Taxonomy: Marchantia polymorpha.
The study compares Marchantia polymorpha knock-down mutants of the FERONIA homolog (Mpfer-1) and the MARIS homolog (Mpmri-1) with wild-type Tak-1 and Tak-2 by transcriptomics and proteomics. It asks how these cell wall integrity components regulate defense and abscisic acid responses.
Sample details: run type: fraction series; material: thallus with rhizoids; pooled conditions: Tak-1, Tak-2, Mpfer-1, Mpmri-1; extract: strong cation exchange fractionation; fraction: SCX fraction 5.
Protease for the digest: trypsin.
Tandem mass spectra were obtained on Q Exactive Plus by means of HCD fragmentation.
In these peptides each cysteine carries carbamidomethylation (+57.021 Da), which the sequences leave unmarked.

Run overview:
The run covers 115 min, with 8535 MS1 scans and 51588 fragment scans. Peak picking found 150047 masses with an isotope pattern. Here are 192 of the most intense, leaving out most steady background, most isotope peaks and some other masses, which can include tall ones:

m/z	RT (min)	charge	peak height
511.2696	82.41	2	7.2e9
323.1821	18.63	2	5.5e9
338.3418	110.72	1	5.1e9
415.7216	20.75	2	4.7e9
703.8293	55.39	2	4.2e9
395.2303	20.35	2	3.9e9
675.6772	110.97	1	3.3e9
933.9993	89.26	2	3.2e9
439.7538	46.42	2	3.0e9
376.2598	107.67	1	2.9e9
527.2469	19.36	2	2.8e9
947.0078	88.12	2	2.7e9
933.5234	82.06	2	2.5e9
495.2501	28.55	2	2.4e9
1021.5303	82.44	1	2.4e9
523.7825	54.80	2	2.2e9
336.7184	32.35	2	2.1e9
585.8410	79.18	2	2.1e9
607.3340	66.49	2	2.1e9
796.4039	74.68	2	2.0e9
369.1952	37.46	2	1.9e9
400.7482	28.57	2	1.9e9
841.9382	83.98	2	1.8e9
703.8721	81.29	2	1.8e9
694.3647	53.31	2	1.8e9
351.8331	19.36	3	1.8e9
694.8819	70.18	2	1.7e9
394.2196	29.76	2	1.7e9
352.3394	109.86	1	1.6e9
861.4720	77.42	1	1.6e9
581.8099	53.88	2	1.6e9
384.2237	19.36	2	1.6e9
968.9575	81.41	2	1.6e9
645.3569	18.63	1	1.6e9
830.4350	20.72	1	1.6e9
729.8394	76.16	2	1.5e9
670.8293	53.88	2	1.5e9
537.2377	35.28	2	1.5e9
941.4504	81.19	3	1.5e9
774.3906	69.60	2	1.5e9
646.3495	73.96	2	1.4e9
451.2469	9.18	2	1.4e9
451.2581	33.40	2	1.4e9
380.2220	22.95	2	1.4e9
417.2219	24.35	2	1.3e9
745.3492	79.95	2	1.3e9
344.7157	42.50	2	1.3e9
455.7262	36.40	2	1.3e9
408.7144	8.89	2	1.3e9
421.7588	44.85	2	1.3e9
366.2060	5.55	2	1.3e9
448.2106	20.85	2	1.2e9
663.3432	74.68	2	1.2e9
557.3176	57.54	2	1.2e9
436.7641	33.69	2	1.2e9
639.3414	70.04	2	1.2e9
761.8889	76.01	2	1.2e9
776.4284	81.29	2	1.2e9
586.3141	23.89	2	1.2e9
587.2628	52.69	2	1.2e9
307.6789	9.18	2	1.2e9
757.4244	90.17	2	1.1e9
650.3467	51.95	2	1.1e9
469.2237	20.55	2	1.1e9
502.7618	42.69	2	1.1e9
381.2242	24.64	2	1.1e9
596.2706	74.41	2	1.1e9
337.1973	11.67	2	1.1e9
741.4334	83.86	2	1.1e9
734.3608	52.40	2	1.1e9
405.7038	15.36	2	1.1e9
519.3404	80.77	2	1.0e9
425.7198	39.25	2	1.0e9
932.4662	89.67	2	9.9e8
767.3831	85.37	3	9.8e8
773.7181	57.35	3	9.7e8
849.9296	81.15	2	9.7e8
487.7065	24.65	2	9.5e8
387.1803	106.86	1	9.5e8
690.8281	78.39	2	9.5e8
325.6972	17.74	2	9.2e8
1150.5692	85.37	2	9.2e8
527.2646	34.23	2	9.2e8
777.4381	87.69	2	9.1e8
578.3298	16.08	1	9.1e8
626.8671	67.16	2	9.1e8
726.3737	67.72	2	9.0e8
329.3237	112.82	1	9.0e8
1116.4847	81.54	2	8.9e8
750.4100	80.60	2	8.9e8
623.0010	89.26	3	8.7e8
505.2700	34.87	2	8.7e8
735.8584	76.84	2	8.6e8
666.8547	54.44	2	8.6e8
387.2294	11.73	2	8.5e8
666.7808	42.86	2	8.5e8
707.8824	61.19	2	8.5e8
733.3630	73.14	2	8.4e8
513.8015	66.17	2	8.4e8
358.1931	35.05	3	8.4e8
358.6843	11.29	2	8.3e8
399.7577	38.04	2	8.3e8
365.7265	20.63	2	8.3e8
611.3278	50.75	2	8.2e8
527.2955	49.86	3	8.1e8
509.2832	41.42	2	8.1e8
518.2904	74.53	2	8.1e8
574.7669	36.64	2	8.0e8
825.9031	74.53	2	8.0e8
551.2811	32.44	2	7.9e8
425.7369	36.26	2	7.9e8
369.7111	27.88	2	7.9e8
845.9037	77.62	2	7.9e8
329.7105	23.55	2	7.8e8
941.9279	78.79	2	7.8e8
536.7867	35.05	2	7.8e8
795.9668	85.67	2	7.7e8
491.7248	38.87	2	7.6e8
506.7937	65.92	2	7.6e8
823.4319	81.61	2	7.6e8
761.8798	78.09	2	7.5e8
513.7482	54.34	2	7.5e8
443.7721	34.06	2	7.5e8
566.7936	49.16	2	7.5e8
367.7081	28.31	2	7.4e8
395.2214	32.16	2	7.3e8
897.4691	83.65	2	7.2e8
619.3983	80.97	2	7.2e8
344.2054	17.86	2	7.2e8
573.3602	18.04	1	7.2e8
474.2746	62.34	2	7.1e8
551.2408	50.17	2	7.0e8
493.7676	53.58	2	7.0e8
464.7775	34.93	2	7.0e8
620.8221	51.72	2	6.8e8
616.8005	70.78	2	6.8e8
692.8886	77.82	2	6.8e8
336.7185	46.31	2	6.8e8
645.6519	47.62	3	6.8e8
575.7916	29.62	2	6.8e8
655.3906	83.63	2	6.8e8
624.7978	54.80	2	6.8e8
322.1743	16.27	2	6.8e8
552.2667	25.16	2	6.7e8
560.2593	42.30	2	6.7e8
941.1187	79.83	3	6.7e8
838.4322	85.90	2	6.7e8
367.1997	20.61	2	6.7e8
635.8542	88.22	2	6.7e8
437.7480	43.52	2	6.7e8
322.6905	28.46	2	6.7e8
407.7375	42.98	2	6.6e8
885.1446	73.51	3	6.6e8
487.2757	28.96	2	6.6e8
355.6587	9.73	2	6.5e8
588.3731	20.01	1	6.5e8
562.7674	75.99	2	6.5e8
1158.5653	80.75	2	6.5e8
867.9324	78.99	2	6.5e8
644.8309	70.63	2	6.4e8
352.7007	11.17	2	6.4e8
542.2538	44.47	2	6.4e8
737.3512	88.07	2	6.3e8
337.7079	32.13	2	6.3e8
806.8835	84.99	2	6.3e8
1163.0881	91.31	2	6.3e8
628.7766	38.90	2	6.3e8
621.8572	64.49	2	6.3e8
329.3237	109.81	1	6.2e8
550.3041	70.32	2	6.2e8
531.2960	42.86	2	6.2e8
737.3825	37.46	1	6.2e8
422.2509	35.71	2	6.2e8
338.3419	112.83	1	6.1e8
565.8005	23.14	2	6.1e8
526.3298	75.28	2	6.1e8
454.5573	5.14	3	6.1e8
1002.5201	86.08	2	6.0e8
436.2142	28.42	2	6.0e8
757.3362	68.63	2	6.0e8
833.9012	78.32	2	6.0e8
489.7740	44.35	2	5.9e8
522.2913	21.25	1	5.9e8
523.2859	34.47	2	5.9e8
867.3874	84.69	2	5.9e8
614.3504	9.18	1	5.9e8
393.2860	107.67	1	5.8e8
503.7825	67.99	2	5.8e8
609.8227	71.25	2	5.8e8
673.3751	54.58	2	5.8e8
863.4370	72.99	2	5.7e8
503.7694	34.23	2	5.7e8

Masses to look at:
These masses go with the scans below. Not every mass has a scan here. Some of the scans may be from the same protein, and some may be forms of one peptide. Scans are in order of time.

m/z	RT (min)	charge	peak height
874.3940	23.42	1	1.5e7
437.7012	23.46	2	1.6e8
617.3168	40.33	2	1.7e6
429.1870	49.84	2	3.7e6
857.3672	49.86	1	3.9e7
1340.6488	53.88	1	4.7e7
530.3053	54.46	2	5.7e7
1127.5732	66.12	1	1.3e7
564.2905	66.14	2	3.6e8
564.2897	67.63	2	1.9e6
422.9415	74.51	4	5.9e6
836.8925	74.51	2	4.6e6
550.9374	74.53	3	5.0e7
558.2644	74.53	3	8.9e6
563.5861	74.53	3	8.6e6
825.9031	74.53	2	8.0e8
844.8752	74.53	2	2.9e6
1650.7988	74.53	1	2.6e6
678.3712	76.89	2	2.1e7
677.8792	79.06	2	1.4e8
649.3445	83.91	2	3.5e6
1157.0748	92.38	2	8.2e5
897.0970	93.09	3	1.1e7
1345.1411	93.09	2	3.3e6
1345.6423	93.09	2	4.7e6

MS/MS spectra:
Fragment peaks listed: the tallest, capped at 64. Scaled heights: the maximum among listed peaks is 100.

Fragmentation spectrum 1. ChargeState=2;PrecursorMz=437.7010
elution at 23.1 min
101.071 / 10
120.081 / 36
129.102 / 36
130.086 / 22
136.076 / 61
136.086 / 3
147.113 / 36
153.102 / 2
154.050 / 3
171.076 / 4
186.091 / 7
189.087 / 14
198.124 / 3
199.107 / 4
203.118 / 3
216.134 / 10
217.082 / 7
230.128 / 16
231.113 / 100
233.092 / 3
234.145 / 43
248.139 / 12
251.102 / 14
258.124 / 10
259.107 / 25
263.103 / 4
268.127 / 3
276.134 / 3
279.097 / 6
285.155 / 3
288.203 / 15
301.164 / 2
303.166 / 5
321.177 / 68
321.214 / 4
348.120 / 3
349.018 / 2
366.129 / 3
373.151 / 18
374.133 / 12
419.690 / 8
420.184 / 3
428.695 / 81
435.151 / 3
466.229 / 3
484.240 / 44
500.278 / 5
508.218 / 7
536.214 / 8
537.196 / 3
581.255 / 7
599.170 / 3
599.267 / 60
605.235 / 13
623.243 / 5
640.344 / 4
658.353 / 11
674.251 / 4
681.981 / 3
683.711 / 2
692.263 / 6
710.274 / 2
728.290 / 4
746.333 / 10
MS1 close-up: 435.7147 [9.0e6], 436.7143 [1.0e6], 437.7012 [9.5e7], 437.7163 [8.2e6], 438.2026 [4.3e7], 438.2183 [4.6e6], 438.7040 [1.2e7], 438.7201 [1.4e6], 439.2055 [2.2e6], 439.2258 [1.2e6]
Peptide: QFDYSSK [firm, 99%]
Protein: Glycine cleavage system P protein (AXG93_1062s1130, A0A176W5Y8)
Fragment annotation:
101.071  a1
120.081  Imm-F
129.102  y1-H2O
130.086  y1-NH3
136.076  Imm-Y
147.113  y1
216.134  y2-H2O
233.092  internal-YS-H2O
234.145  y2
248.139  a2
251.102  internal-YS
258.124  b2-H2O
259.107  b2-NH3
263.103  internal-FD
276.134  b2
279.097  internal-DY
303.166  y3-H2O
321.177  y3
348.120  internal-DYS-H2O
366.129  internal-DYS
373.151  b3-H2O
374.133  b3-NH3
428.695  precursor-H2O 2+
466.229  y4-H2O
484.240  y4
536.214  b4-H2O
537.196  b4-NH3
581.255  y5-H2O
599.267  y5
623.243  b5-H2O
710.274  b6-H2O
728.290  b6
746.333  y6

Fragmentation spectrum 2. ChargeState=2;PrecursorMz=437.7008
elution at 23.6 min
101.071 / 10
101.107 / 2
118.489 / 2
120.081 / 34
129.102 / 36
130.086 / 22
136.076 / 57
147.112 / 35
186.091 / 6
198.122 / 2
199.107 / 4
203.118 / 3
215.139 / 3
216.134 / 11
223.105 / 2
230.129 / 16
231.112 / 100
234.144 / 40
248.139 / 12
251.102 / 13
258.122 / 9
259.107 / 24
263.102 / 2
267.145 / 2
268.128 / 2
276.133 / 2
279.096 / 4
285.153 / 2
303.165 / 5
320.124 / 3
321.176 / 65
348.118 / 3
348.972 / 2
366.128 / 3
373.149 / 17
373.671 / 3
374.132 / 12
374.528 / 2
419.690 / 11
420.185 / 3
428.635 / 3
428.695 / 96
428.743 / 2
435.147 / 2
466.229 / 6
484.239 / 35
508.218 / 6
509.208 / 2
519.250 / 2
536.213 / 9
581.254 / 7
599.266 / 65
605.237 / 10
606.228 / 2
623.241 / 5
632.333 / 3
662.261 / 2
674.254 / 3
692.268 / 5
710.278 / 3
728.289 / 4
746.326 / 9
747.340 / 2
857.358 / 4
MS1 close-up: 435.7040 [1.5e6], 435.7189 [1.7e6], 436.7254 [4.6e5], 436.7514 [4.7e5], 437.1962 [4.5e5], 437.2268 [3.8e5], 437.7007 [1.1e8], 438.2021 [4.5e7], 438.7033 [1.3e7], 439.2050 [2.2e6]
The same precursor as scan 1. Recurring here: that scan's b2, b6, y1, y2, y3, y4 and y5.
Peptide: QFDYSSK [firm, 99%]
Protein: Glycine cleavage system P protein (AXG93_1062s1130, A0A176W5Y8)
Fragment annotation:
101.071  a1
101.107  Imm-K
120.081  Imm-F
129.102  y1-H2O
130.086  y1-NH3
136.076  Imm-Y
147.112  y1
216.134  y2-H2O
223.105  internal-YS-CO
234.144  y2
248.139  a2
251.102  internal-YS
258.122  b2-H2O
259.107  b2-NH3
263.102  internal-FD
276.133  b2
279.096  internal-DY
303.165  y3-H2O
321.176  y3
348.118  internal-DYS-H2O
366.128  internal-DYS
373.149  b3-H2O
373.671  y6 2+
374.132  b3-NH3
428.695  precursor-H2O 2+
466.229  y4-H2O
484.239  y4
536.213  b4-H2O
581.254  y5-H2O
599.266  y5
623.241  b5-H2O
710.278  b6-H2O
728.289  b6

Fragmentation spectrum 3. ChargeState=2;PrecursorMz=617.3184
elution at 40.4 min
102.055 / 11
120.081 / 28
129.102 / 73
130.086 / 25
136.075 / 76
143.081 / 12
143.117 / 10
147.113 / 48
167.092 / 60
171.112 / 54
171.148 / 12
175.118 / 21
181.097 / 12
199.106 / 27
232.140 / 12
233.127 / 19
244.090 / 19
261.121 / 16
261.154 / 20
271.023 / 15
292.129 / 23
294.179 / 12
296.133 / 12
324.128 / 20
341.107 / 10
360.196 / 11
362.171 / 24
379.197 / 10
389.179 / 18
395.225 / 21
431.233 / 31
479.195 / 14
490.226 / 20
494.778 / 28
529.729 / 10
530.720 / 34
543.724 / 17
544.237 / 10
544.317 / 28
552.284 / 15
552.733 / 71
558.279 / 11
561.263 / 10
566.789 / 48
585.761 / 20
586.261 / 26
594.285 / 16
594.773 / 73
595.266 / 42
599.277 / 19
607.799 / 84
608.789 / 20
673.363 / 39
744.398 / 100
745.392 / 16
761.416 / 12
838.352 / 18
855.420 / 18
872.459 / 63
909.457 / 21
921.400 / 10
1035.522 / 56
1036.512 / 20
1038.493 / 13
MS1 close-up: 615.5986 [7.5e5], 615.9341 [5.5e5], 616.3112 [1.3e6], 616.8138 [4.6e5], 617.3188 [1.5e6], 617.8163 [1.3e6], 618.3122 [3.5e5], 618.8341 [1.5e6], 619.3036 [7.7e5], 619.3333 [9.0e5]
Peptide: TPYQAEIAQGR [good, 90%]
Protein: Glycine cleavage system P protein (AXG93_1062s1130, A0A176W5Y8)
Fragment annotation:
102.055  Imm-E
136.075  Imm-Y
171.112  a2
175.118  y1
181.097  b2-H2O
199.106  b2
232.140  y2
360.196  y3
362.171  b3
389.179  internal-PYQ
431.233  y4
490.226  b4
544.237  b5-NH3
544.317  y5
558.279  y10-NH3 2+
561.263  b5
566.789  y10 2+
673.363  y6
744.398  y7
855.420  y8-NH3
872.459  y8
1035.522  y9

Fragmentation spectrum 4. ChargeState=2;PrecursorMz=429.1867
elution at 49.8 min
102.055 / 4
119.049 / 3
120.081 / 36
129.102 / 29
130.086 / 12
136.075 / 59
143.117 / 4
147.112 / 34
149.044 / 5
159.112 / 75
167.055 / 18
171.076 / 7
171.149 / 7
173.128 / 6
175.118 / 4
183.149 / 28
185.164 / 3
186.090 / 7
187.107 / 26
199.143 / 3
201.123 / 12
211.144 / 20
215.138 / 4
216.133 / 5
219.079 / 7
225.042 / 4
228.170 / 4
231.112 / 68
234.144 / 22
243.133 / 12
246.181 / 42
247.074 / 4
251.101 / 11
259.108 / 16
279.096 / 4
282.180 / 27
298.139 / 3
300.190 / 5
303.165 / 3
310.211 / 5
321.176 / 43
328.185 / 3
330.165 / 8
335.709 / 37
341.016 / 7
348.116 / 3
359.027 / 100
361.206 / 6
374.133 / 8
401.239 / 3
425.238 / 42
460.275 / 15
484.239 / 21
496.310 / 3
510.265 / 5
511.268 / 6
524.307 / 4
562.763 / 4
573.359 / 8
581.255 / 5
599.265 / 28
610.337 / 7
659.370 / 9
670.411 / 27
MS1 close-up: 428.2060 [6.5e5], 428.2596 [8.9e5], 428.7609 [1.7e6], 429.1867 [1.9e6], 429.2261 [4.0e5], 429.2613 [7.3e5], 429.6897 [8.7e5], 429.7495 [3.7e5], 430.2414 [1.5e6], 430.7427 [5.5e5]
Relative to scan 2, the neutral mass is about 17.03 Da lighter. Recurring here: scan 2's y1, y2, y3, y4 and y5. Shifted by that mass: scan 2's b2 to 259.108.
Peptide: (pyro)-QFDYSSK [firm, 99%]
Protein: Glycine cleavage system P protein (AXG93_1062s1130, A0A176W5Y8)
Fragment annotation:
120.081  Imm-F
129.102  y1-H2O
130.086  y1-NH3
136.075  Imm-Y
147.112  y1
216.133  y2-H2O
231.112  a2
234.144  y2
259.108  b2
303.165  y3-H2O
321.176  y3
374.133  b3
484.239  y4
581.255  y5-H2O
599.265  y5

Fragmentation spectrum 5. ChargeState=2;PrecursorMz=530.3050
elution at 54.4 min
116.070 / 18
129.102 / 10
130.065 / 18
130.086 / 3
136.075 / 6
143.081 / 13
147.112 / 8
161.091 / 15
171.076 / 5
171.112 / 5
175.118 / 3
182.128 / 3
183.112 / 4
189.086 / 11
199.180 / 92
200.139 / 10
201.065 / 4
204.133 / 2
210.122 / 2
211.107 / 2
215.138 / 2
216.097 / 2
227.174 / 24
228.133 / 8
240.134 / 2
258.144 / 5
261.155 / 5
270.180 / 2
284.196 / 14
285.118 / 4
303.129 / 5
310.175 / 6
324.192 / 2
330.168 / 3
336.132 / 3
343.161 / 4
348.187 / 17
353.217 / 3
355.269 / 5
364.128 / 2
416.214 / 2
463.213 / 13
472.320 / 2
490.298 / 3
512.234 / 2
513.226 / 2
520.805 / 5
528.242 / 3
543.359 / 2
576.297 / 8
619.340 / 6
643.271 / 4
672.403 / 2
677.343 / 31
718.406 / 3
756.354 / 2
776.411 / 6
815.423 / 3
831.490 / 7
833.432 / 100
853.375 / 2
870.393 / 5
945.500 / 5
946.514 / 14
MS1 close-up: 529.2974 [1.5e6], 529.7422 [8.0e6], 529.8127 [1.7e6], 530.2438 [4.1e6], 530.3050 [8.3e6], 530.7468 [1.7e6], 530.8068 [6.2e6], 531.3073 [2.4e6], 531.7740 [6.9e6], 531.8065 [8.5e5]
Peptide: IIGVTIDSGGK [firm, 99%]
Protein: Glycine cleavage system P protein (AXG93_1062s1130, A0A176W5Y8)
Fragment annotation:
129.102  y1-H2O
130.086  y1-NH3
147.112  y1
171.112  internal-IG
199.180  a2
204.133  y2
215.138  internal-TI
227.174  b2
240.134  internal-GVT-H2O
258.144  internal-GVT
261.155  y3
270.180  internal-IGV
284.196  b3
330.168  y7-H2O 2+
348.187  y4
463.213  y5
576.297  y6
677.343  y7
776.411  y8
815.423  y9-H2O
833.432  y9
946.514  y10

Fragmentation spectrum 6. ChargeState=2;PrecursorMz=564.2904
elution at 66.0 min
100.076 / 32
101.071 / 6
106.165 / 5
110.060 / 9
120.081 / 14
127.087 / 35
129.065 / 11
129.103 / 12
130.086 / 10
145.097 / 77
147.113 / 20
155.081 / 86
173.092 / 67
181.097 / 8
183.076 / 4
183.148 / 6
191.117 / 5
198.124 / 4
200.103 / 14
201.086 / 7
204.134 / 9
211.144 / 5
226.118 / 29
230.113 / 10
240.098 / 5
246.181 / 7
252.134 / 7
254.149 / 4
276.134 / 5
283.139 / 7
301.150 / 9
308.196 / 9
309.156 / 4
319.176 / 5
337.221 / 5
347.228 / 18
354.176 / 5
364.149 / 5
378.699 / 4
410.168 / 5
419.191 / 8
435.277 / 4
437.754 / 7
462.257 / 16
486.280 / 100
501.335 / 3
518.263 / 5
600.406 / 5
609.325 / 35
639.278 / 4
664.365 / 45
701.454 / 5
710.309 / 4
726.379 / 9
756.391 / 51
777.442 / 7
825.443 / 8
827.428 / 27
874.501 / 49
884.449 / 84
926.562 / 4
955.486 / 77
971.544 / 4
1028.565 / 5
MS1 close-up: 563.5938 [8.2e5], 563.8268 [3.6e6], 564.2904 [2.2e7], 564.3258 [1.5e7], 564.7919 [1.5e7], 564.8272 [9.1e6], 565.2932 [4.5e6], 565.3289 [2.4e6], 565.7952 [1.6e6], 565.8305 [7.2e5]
Peptide: ATAGAFFDTVK [firm, 99%]
Protein: Glycine cleavage system P protein (AXG93_1062s1130, A0A176W5Y8)
Fragment annotation:
101.071  internal-AG-CO
120.081  Imm-F
129.065  internal-AG
129.103  y1-H2O
130.086  y1-NH3
145.097  a2
147.113  y1
155.081  b2-H2O
173.092  b2
200.103  internal-AGA
226.118  b3-H2O
230.113  internal-TAG
246.181  y2
276.134  internal-GAF
283.139  b4-H2O
301.150  b4
347.228  y3
354.176  b5-H2O
364.149  internal-FDT
378.699  y6 2+
410.168  internal-FFD
462.257  y4
609.325  y5
756.391  y6
827.428  y7
884.449  y8
955.486  y9
Likely also present: AEGPATVLAIGK, 2+, precursor 563.83. Ions: b2 201.086, y2 204.134, y5 501.335, y6 600.406, y7 701.454, y10 926.562

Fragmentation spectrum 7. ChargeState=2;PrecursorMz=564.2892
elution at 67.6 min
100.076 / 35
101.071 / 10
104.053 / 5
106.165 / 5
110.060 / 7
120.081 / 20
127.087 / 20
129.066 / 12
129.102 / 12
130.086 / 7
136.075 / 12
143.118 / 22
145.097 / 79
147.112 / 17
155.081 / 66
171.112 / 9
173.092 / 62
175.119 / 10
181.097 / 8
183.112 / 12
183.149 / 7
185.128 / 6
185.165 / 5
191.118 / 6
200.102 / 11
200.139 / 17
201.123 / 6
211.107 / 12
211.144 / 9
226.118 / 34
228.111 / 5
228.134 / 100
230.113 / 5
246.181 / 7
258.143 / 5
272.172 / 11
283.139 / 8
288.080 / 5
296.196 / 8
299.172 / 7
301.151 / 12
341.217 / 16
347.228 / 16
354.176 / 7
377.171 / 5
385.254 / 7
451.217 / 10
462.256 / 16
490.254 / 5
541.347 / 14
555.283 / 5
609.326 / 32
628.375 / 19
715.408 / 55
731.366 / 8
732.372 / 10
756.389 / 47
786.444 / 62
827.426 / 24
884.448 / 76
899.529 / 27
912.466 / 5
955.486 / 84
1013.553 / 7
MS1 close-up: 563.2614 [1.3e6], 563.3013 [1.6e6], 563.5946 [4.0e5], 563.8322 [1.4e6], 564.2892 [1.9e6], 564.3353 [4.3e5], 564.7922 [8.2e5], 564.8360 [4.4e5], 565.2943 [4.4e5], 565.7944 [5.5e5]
Same precursor as scan 6, but 2 min later. The peaks in common include scan 6's y2, y3, y4, y5, y6, y7, y8 and y9.
Peptide: ATAGAFFDTVK [firm, 99%]
Protein: Glycine cleavage system P protein (AXG93_1062s1130, A0A176W5Y8)
Fragment annotation:
101.071  internal-AG-CO
120.081  Imm-F
129.066  internal-AG
129.102  y1-H2O
130.086  y1-NH3
145.097  a2
147.112  y1
155.081  b2-H2O
173.092  b2
183.112  internal-TV-H2O
200.102  internal-AGA
201.123  internal-TV
226.118  b3-H2O
230.113  internal-TAG
246.181  y2
283.139  b4-H2O
301.151  b4
347.228  y3
354.176  b5-H2O
462.256  y4
555.283  precursor-H2O 2+
609.326  y5
756.389  y6
827.426  y7
884.448  y8
955.486  y9

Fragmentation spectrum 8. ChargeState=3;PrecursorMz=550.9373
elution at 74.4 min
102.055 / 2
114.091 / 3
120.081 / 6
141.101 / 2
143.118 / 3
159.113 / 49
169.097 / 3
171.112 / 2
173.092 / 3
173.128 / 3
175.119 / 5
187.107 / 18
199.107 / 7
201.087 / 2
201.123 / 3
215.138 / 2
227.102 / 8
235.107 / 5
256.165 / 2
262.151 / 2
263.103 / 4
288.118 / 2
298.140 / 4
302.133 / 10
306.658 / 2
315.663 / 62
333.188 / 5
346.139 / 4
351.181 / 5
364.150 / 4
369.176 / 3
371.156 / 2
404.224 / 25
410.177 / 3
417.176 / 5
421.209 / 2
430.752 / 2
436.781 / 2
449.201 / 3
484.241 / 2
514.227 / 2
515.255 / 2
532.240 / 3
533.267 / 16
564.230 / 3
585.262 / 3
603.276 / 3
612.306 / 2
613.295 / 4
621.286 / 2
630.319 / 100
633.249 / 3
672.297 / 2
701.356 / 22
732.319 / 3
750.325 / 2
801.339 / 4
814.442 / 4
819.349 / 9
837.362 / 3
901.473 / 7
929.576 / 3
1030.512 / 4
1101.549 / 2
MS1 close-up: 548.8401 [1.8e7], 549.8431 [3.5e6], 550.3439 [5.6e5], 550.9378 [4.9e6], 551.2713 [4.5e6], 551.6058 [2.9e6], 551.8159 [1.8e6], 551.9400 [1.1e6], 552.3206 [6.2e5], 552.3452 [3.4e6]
Peptide: SVDFTAESLAPEAASR [firm, 99%]
Protein: Glycine cleavage system P protein (AXG93_1062s1130, A0A176W5Y8)
Fragment annotation:
102.055  Imm-E
120.081  Imm-F
159.113  a2
169.097  b2-H2O
173.092  internal-TA
173.128  internal-SL-CO
175.119  y1
187.107  b2
199.107  internal-PE-CO
201.087  internal-AE
201.123  internal-SL
227.102  internal-PE
235.107  internal-DF-CO
262.151  y2
263.103  internal-DF
288.118  internal-AES
298.140  internal-APE
302.133  b3
306.658  y6-H2O 2+
315.663  y6 2+
333.188  y3
346.139  internal-DFT-H2O
351.181  y7 2+
364.150  internal-DFT
369.176  internal-APEA
404.224  y4
421.209  a4
449.201  b4
515.255  y5-H2O
532.240  b5-H2O
533.267  y5
603.276  b6-H2O
612.306  y6-H2O
613.295  y6-NH3
621.286  b6
630.319  y6
701.356  y7
732.319  b7-H2O
750.325  b7
814.442  y8
819.349  b8-H2O
837.362  b8
901.473  y9
1030.512  y10
1101.549  y11

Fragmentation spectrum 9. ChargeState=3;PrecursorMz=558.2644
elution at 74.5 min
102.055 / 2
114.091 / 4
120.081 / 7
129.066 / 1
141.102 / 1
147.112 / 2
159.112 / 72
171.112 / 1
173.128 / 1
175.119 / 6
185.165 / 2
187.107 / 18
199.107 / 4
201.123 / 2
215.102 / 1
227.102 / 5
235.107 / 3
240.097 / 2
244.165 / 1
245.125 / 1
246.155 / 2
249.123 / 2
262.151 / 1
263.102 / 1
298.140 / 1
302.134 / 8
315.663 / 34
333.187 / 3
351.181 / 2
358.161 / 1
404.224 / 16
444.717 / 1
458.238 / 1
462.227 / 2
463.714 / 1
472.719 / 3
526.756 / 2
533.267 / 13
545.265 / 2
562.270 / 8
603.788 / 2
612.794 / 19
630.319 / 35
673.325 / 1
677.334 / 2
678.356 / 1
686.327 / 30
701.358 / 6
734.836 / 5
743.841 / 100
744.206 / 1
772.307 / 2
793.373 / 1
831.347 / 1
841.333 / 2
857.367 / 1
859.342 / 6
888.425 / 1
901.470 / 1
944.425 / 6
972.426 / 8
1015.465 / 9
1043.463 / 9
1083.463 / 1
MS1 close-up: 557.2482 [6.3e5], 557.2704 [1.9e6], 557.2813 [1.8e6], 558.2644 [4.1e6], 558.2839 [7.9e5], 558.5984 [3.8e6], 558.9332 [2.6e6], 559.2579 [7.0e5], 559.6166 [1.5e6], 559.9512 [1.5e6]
Against scan 8, this peptide measures about 21.98 Da heavier. Shared peaks include that scan's y3, y4, y5, y6, y6 2+, y7, y7 2+ and y9. Shifted by that mass: scan 8's b7 to 772.307, b8 to 859.342.
Peptide: SVDFTAESLAPEAASR + a sodium ion in place of a proton (+21.982 Da) (site open) [good, 90%]
Protein: Glycine cleavage system P protein (AXG93_1062s1130, A0A176W5Y8)
Fragment annotation:
102.055  Imm-E
120.081  Imm-F
159.112  a2
173.128  internal-SL-CO
175.119  y1
187.107  b2
199.107  internal-PE-CO
201.123  internal-SL
215.102  internal-VD
227.102  internal-PE
235.107  internal-DF-CO
245.125  y2-NH3
249.123  internal-FT
262.151  y2
263.102  internal-DF
298.140  internal-APE
302.134  b3
315.663  y6 2+
333.187  y3
351.181  y7 2+
404.224  y4
526.756  y10 2+
533.267  y5
562.270  y11 2+
603.788  y12-H2O 2+
612.794  y12 2+
630.319  y6
686.327  y13 2+
701.358  y7
734.836  y14-H2O 2+
743.841  y14 2+
772.307  b7
793.373  y15 2+
831.347  a8
841.333  b8-H2O
859.342  b8
901.470  y9
972.426  b9
1015.465  a10
1043.463  b10

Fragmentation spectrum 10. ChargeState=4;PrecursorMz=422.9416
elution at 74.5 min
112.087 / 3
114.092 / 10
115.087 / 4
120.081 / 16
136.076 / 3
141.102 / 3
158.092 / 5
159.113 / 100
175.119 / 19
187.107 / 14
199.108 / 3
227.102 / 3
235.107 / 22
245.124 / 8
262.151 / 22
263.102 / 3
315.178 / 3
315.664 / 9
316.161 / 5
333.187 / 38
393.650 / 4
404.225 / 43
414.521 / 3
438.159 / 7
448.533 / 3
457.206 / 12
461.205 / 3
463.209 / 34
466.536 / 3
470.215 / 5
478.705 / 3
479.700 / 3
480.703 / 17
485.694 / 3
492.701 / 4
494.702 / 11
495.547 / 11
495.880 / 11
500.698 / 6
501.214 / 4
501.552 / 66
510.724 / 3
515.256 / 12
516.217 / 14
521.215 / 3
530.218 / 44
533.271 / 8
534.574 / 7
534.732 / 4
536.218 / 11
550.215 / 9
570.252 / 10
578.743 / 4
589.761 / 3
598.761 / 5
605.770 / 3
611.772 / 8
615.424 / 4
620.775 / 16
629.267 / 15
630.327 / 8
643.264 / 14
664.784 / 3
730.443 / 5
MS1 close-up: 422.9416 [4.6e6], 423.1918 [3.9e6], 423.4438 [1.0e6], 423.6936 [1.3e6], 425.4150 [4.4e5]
Against scan 8, the neutral mass is about 37.95 Da heavier. Recurring here: that scan's b2, y1, y2, y3, y4, y5 and y6 2+.
Peptide: SVDFTAESLAPEAASR plus a calcium ion in place of two protons (+37.947 Da), site not determined [good, 90%]
Protein: Glycine cleavage system P protein (AXG93_1062s1130, A0A176W5Y8)
Fragment annotation:
112.087  Imm-R-NH3
120.081  Imm-F
158.092  y1-NH3
159.113  a2
175.119  y1
187.107  b2
199.108  internal-PE-CO
227.102  internal-PE
235.107  internal-DF-CO
245.124  y2-NH3
262.151  y2
263.102  internal-DF
315.178  y3-H2O
315.664  y6 2+
316.161  y3-NH3
333.187  y3
404.225  y4
515.256  y5-H2O
533.271  y5
534.732  y10 2+
570.252  y11 2+
611.772  y12-H2O 2+
620.775  y12 2+

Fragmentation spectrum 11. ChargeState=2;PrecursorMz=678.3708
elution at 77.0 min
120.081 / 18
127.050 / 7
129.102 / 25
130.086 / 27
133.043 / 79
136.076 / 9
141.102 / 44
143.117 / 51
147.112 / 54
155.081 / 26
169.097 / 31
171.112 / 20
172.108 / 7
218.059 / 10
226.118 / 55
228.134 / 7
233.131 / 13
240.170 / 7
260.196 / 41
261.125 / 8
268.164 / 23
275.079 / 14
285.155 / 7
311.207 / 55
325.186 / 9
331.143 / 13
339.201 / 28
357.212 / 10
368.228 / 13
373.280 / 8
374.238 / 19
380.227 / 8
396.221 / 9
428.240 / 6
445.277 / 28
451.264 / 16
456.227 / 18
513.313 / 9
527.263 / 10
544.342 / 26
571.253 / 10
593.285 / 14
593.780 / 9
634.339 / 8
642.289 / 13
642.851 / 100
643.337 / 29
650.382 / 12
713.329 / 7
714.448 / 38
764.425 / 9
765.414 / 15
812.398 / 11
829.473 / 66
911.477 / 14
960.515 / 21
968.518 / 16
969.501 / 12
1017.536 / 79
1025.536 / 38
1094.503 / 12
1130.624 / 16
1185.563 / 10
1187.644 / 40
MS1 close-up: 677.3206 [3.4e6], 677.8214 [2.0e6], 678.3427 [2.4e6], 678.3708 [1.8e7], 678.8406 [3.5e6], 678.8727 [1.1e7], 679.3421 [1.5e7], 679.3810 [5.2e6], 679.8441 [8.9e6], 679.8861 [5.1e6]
Peptide: APGLGMN(deam)AVVANLK [firm, 99%]
Protein: Glycine cleavage system P protein (AXG93_1062s1130, A0A176W5Y8)
Fragment annotation:
129.102  y1-H2O
130.086  y1-NH3
141.102  a2
143.117  internal-GL-CO
147.112  y1
155.081  internal-PG
169.097  b2
171.112  internal-GL
226.118  b3
228.134  internal-NL
260.196  y2
268.164  internal-PGL
285.155  internal-VAN
311.207  a4
325.186  internal-PGLG
339.201  b4
357.212  y3-NH3
368.228  a5
374.238  y3
396.221  b5
445.277  y4
456.227  internal-PGLGM
527.263  b6
544.342  y5
571.253  internal-PGLGMN(deam)
634.339  y13-NH3 2+
642.289  b7
642.851  y13 2+
713.329  b8
714.448  y7
812.398  b9
829.473  y8
960.515  y9
1017.536  y10
1130.624  y11
1187.644  y12

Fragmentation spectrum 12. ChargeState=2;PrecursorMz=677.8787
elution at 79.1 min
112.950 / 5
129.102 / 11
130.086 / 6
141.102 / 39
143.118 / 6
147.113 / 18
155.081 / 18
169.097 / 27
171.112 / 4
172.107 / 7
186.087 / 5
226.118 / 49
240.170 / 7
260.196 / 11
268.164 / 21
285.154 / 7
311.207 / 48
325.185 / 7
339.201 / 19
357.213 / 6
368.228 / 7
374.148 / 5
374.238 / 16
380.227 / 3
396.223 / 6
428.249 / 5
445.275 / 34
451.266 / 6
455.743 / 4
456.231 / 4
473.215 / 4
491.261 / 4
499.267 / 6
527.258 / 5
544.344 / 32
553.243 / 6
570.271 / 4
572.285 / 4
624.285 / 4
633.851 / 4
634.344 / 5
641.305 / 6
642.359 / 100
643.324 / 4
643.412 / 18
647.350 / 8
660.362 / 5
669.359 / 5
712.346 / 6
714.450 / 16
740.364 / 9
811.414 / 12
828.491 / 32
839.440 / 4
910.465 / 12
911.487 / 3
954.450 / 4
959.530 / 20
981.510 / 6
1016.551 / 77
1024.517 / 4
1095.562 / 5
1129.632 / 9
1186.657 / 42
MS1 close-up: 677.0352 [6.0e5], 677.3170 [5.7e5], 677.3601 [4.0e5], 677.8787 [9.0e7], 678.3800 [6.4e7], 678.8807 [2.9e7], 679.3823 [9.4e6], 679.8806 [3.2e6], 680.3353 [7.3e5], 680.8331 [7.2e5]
Compared with scan 11, the neutral mass is about 0.98 Da lighter. The peaks in common include scan 11's b5, b6, y1, y2, y3, y4, y5 and y7. Shifted by that mass: scan 11's b7 to 641.305, b8 to 712.346, b9 to 811.414, y8 to 828.491, y9 to 959.530.
Peptide: APGLGMNAVVANLK [firm, 99%]
Protein: Glycine cleavage system P protein (AXG93_1062s1130, A0A176W5Y8)
Fragment annotation:
129.102  y1-H2O
130.086  y1-NH3
141.102  a2
143.118  internal-GL-CO
147.113  y1
155.081  internal-PG
169.097  b2
171.112  internal-GL
186.087  internal-NA
226.118  b3
260.196  y2
268.164  internal-PGL
285.154  internal-NAV
311.207  a4
325.185  internal-PGLG
339.201  b4
357.213  y3-NH3
368.228  a5
374.148  internal-GMNA
374.238  y3
396.223  b5
428.249  y4-NH3
445.275  y4
499.267  a6
527.258  b6
544.344  y5
570.271  internal-PGLGMN
624.285  b7-NH3
633.851  y13-NH3 2+
641.305  b7
642.359  y13 2+
643.412  y6
669.359  precursor-NH3 2+
712.346  b8
714.450  y7
811.414  b9
828.491  y8
959.530  y9
981.510  b11
1016.551  y10
1095.562  b12
1129.632  y11
1186.657  y12

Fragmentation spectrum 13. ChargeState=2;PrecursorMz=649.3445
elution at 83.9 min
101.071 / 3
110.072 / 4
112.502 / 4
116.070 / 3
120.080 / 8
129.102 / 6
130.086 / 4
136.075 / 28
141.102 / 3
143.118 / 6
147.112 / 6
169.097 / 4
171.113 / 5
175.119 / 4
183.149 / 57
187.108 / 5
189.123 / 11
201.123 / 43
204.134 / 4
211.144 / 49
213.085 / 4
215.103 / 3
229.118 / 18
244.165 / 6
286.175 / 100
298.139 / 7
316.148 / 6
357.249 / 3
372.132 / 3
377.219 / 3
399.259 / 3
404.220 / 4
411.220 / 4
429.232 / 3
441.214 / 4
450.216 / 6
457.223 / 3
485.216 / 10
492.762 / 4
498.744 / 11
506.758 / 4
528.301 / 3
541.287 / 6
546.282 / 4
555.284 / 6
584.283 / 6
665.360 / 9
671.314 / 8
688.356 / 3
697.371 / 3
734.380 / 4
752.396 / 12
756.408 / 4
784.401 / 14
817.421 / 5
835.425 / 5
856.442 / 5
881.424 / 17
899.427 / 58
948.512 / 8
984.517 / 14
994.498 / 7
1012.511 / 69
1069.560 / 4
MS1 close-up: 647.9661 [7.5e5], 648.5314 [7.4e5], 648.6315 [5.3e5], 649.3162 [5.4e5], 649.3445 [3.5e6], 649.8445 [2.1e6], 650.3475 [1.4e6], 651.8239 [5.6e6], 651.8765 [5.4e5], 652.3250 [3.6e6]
Peptide: DLSLVHSM(ox)IPLG [firm, 99%]
Protein: Glycine cleavage system P protein (AXG93_1062s1130, A0A176W5Y8)
Fragment annotation:
110.072  Imm-H
171.113  y2-H2O
183.149  internal-IP-CO
189.123  y2
201.123  a2
211.144  internal-IP
229.118  b2
286.175  y3
298.139  b3-H2O
316.148  b3
372.132  internal-HSM(ox)
399.259  y4
411.220  b4-H2O
429.232  b4
441.214  b8-H2O 2+
450.216  b8 2+
485.216  internal-HSM(ox)I
506.758  b9 2+
528.301  b5
546.282  b10-H2O 2+
555.284  b10 2+
665.360  b6
734.380  b7-H2O
752.396  b7
835.425  b8-CH4SO
881.424  b8-H2O
899.427  b8
948.512  b9-CH4SO
984.517  a9
994.498  b9-H2O
1012.511  b9
1069.560  y10

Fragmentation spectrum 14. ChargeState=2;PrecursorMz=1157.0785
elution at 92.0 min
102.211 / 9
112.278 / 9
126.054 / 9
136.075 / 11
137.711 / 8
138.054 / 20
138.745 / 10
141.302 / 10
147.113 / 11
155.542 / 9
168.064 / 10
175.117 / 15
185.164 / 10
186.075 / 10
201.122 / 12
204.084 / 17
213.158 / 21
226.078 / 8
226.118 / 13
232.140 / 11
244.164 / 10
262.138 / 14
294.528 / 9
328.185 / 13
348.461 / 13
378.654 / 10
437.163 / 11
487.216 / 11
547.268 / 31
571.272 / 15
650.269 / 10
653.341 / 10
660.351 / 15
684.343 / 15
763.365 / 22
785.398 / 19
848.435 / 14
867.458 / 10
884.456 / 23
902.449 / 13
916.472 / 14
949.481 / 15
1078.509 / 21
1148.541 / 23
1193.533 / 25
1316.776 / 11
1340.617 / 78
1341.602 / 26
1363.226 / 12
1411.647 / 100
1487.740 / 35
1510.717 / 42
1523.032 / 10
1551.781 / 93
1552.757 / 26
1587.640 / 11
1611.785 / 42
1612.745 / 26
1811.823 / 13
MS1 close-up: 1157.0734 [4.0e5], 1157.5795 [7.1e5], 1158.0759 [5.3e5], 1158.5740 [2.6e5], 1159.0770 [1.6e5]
Peptide: VLDSSSLTVAFDETTSIADVDK [good, 90%]
Protein: Glycine cleavage system P protein (AXG93_1062s1130, A0A176W5Y8)
Fragment annotation:
147.113  y1
185.164  a2
201.122  internal-SL
213.158  b2
262.138  y2
328.185  b3
547.268  y5
571.272  b6-H2O
660.351  y6
684.343  b7-H2O
785.398  b8-H2O
848.435  y8
884.456  b9-H2O
949.481  y9
1078.509  y10
1148.541  precursor-NH3 2+
1193.533  y11
1340.617  y12
1411.647  y13
1510.717  y14
1611.785  y15

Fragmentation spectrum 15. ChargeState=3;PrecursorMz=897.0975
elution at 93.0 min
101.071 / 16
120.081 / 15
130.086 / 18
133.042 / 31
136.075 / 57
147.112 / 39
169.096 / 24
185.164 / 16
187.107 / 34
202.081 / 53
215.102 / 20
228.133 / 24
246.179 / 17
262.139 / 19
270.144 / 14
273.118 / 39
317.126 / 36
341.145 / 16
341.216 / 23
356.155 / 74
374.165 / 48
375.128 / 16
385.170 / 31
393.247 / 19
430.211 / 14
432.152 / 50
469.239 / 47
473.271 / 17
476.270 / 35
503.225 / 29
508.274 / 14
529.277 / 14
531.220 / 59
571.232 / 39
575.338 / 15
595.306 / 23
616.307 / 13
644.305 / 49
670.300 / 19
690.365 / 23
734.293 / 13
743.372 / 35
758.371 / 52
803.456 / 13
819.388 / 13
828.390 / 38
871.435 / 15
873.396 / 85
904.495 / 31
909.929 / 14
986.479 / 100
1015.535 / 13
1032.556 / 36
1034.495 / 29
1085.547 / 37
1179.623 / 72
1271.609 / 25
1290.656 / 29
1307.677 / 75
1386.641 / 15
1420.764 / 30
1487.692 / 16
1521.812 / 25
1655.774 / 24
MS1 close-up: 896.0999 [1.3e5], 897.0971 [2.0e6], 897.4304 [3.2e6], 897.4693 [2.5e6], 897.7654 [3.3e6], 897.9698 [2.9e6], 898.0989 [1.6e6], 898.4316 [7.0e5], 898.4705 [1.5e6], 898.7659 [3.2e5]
Peptide: DVCGVLVQYPATDGEVIDYSDFVK [firm, 99%]
Protein: Glycine cleavage system P protein (AXG93_1062s1130, A0A176W5Y8)
Fragment annotation:
101.071  Imm-Q
120.081  Imm-F
130.086  y1-NH3
133.042  Imm-C(cam)
136.075  Imm-Y
147.112  y1
169.096  internal-PA
187.107  a2
215.102  b2
228.133  internal-VQ
246.179  y2
270.144  internal-PAT
317.126  internal-VCG
341.216  internal-LVQ
375.128  b3
385.170  internal-PATD
393.247  y3
430.211  internal-CGVL
432.152  b4
503.225  a5
508.274  y4
531.220  b5
571.232  internal-PATDGE
595.306  y5
616.307  a6
644.305  b6
743.372  b7
758.371  y6
819.388  y15-H2O 2+
828.390  y15 2+
871.435  b8
873.396  y7
909.929  y16 2+
986.479  y8
1034.495  b9
1085.547  y9
1271.609  y11
1386.641  y12
1487.692  y13
1655.774  y15
Likely also present: NSATIQFQTLDVTLDK, 2+, precursor 897.47. Ions: b2 202.081, y2 262.139, b3 273.118, b4 374.165, y4 476.270, y5 575.338, y6 690.365, y8 904.495, y9 1032.556, y10 1179.623, y11 1307.677, y12 1420.764, y13 1521.812

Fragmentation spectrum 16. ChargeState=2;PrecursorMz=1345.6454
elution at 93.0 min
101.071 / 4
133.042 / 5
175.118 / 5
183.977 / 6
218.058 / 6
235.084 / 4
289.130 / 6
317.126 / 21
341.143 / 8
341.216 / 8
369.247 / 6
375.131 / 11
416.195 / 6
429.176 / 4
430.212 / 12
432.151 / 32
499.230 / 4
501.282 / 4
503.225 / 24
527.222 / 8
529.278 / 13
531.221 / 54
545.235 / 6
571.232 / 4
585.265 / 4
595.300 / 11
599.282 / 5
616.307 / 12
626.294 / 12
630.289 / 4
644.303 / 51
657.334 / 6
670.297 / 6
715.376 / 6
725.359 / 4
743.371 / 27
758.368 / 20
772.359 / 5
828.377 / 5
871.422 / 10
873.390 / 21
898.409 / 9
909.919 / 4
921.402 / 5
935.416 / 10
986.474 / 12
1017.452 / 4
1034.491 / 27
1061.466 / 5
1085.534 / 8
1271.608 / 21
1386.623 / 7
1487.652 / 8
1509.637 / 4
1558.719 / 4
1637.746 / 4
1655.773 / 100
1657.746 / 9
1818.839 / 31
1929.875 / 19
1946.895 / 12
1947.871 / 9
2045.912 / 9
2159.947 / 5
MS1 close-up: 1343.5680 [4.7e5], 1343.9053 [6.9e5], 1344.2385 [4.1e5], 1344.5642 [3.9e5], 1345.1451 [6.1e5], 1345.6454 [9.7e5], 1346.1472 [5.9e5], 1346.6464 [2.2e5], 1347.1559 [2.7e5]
Peptide: DVCGVLVQYPATDGEVIDYSDFVK via the M+1 peak [firm, 99%]
Protein: Glycine cleavage system P protein (AXG93_1062s1130, A0A176W5Y8)
Fragment annotation:
101.071  Imm-Q
133.042  Imm-C(cam)
218.058  internal-CG
317.126  internal-VCG
341.216  internal-LVQ
369.247  internal-GVLV
375.131  b3
416.195  internal-VCGV
430.212  internal-CGVL
432.151  b4
503.225  a5
531.221  b5
571.232  internal-PATDGE
595.300  y5
616.307  a6
626.294  b6-H2O
644.303  b6
715.376  a7
725.359  b7-H2O
743.371  b7
758.368  y6
828.377  y15 2+
871.422  b8
873.390  y7
909.919  y16 2+
986.474  y8
1017.452  b9-NH3
1034.491  b9
1085.534  y9
1271.608  y11
1386.623  y12
1558.719  y14
1637.746  y15-H2O
1655.773  y15
1818.839  y16
1929.875  y17-NH3
1946.895  y17

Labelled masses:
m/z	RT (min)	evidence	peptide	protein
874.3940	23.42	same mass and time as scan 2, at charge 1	QFDYSSK	Glycine cleavage system P protein (A0A176W5Y8)
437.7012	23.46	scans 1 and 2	QFDYSSK	Glycine cleavage system P protein (A0A176W5Y8)
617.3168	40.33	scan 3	TPYQAEIAQGR	Glycine cleavage system P protein (A0A176W5Y8)
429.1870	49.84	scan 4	(pyro)-QFDYSSK	Glycine cleavage system P protein (A0A176W5Y8)
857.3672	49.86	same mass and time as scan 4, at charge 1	(pyro)-QFDYSSK	Glycine cleavage system P protein (A0A176W5Y8)
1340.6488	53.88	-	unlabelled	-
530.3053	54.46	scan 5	IIGVTIDSGGK	Glycine cleavage system P protein (A0A176W5Y8)
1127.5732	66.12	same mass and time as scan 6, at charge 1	ATAGAFFDTVK	Glycine cleavage system P protein (A0A176W5Y8)
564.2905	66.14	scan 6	ATAGAFFDTVK	Glycine cleavage system P protein (A0A176W5Y8)
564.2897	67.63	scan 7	ATAGAFFDTVK	Glycine cleavage system P protein (A0A176W5Y8)
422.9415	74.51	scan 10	SVDFTAESLAPEAASR, carrying a calcium ion in place of two protons (+37.947 Da) at an undetermined site	Glycine cleavage system P protein (A0A176W5Y8)
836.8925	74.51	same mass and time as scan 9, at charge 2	SVDFTAESLAPEAASR + a sodium ion in place of a proton (+21.982 Da) (site open)	Glycine cleavage system P protein (A0A176W5Y8)
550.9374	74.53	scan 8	SVDFTAESLAPEAASR	Glycine cleavage system P protein (A0A176W5Y8)
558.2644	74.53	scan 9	SVDFTAESLAPEAASR with a sodium ion in place of a proton (+21.982 Da) (unlocalised)	Glycine cleavage system P protein (A0A176W5Y8)
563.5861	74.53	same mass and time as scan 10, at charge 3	SVDFTAESLAPEAASR, carrying a calcium ion in place of two protons (+37.947 Da) at an undetermined site	Glycine cleavage system P protein (A0A176W5Y8)
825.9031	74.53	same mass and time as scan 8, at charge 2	SVDFTAESLAPEAASR	Glycine cleavage system P protein (A0A176W5Y8)
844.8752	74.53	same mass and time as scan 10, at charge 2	SVDFTAESLAPEAASR with a calcium ion in place of two protons (+37.947 Da); the site is not settled	Glycine cleavage system P protein (A0A176W5Y8)
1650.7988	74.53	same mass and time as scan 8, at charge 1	SVDFTAESLAPEAASR	Glycine cleavage system P protein (A0A176W5Y8)
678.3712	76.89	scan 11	APGLGMN(deam)AVVANLK	Glycine cleavage system P protein (A0A176W5Y8)
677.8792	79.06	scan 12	APGLGMNAVVANLK	Glycine cleavage system P protein (A0A176W5Y8)
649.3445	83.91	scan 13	DLSLVHSM(ox)IPLG	Glycine cleavage system P protein (A0A176W5Y8)
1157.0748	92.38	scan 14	VLDSSSLTVAFDETTSIADVDK	Glycine cleavage system P protein (A0A176W5Y8)
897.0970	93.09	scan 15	DVCGVLVQYPATDGEVIDYSDFVK	Glycine cleavage system P protein (A0A176W5Y8)
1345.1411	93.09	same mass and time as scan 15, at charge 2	DVCGVLVQYPATDGEVIDYSDFVK	Glycine cleavage system P protein (A0A176W5Y8)
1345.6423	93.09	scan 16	DVCGVLVQYPATDGEVIDYSDFVK via the M+1 peak	Glycine cleavage system P protein (A0A176W5Y8)

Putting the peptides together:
- Scans 1, 2, 3, 4, 5, 6, 7, 8, 9, 10, 11, 12, 13, 14, 15 and 16: 9 peptides of Glycine cleavage system P protein (AXG93_1062s1130, A0A176W5Y8). These scans cover residues 184-194, 261-305, 372-382, 454-464, 488-509, 519-534 and 571-582 of its 1043 residues.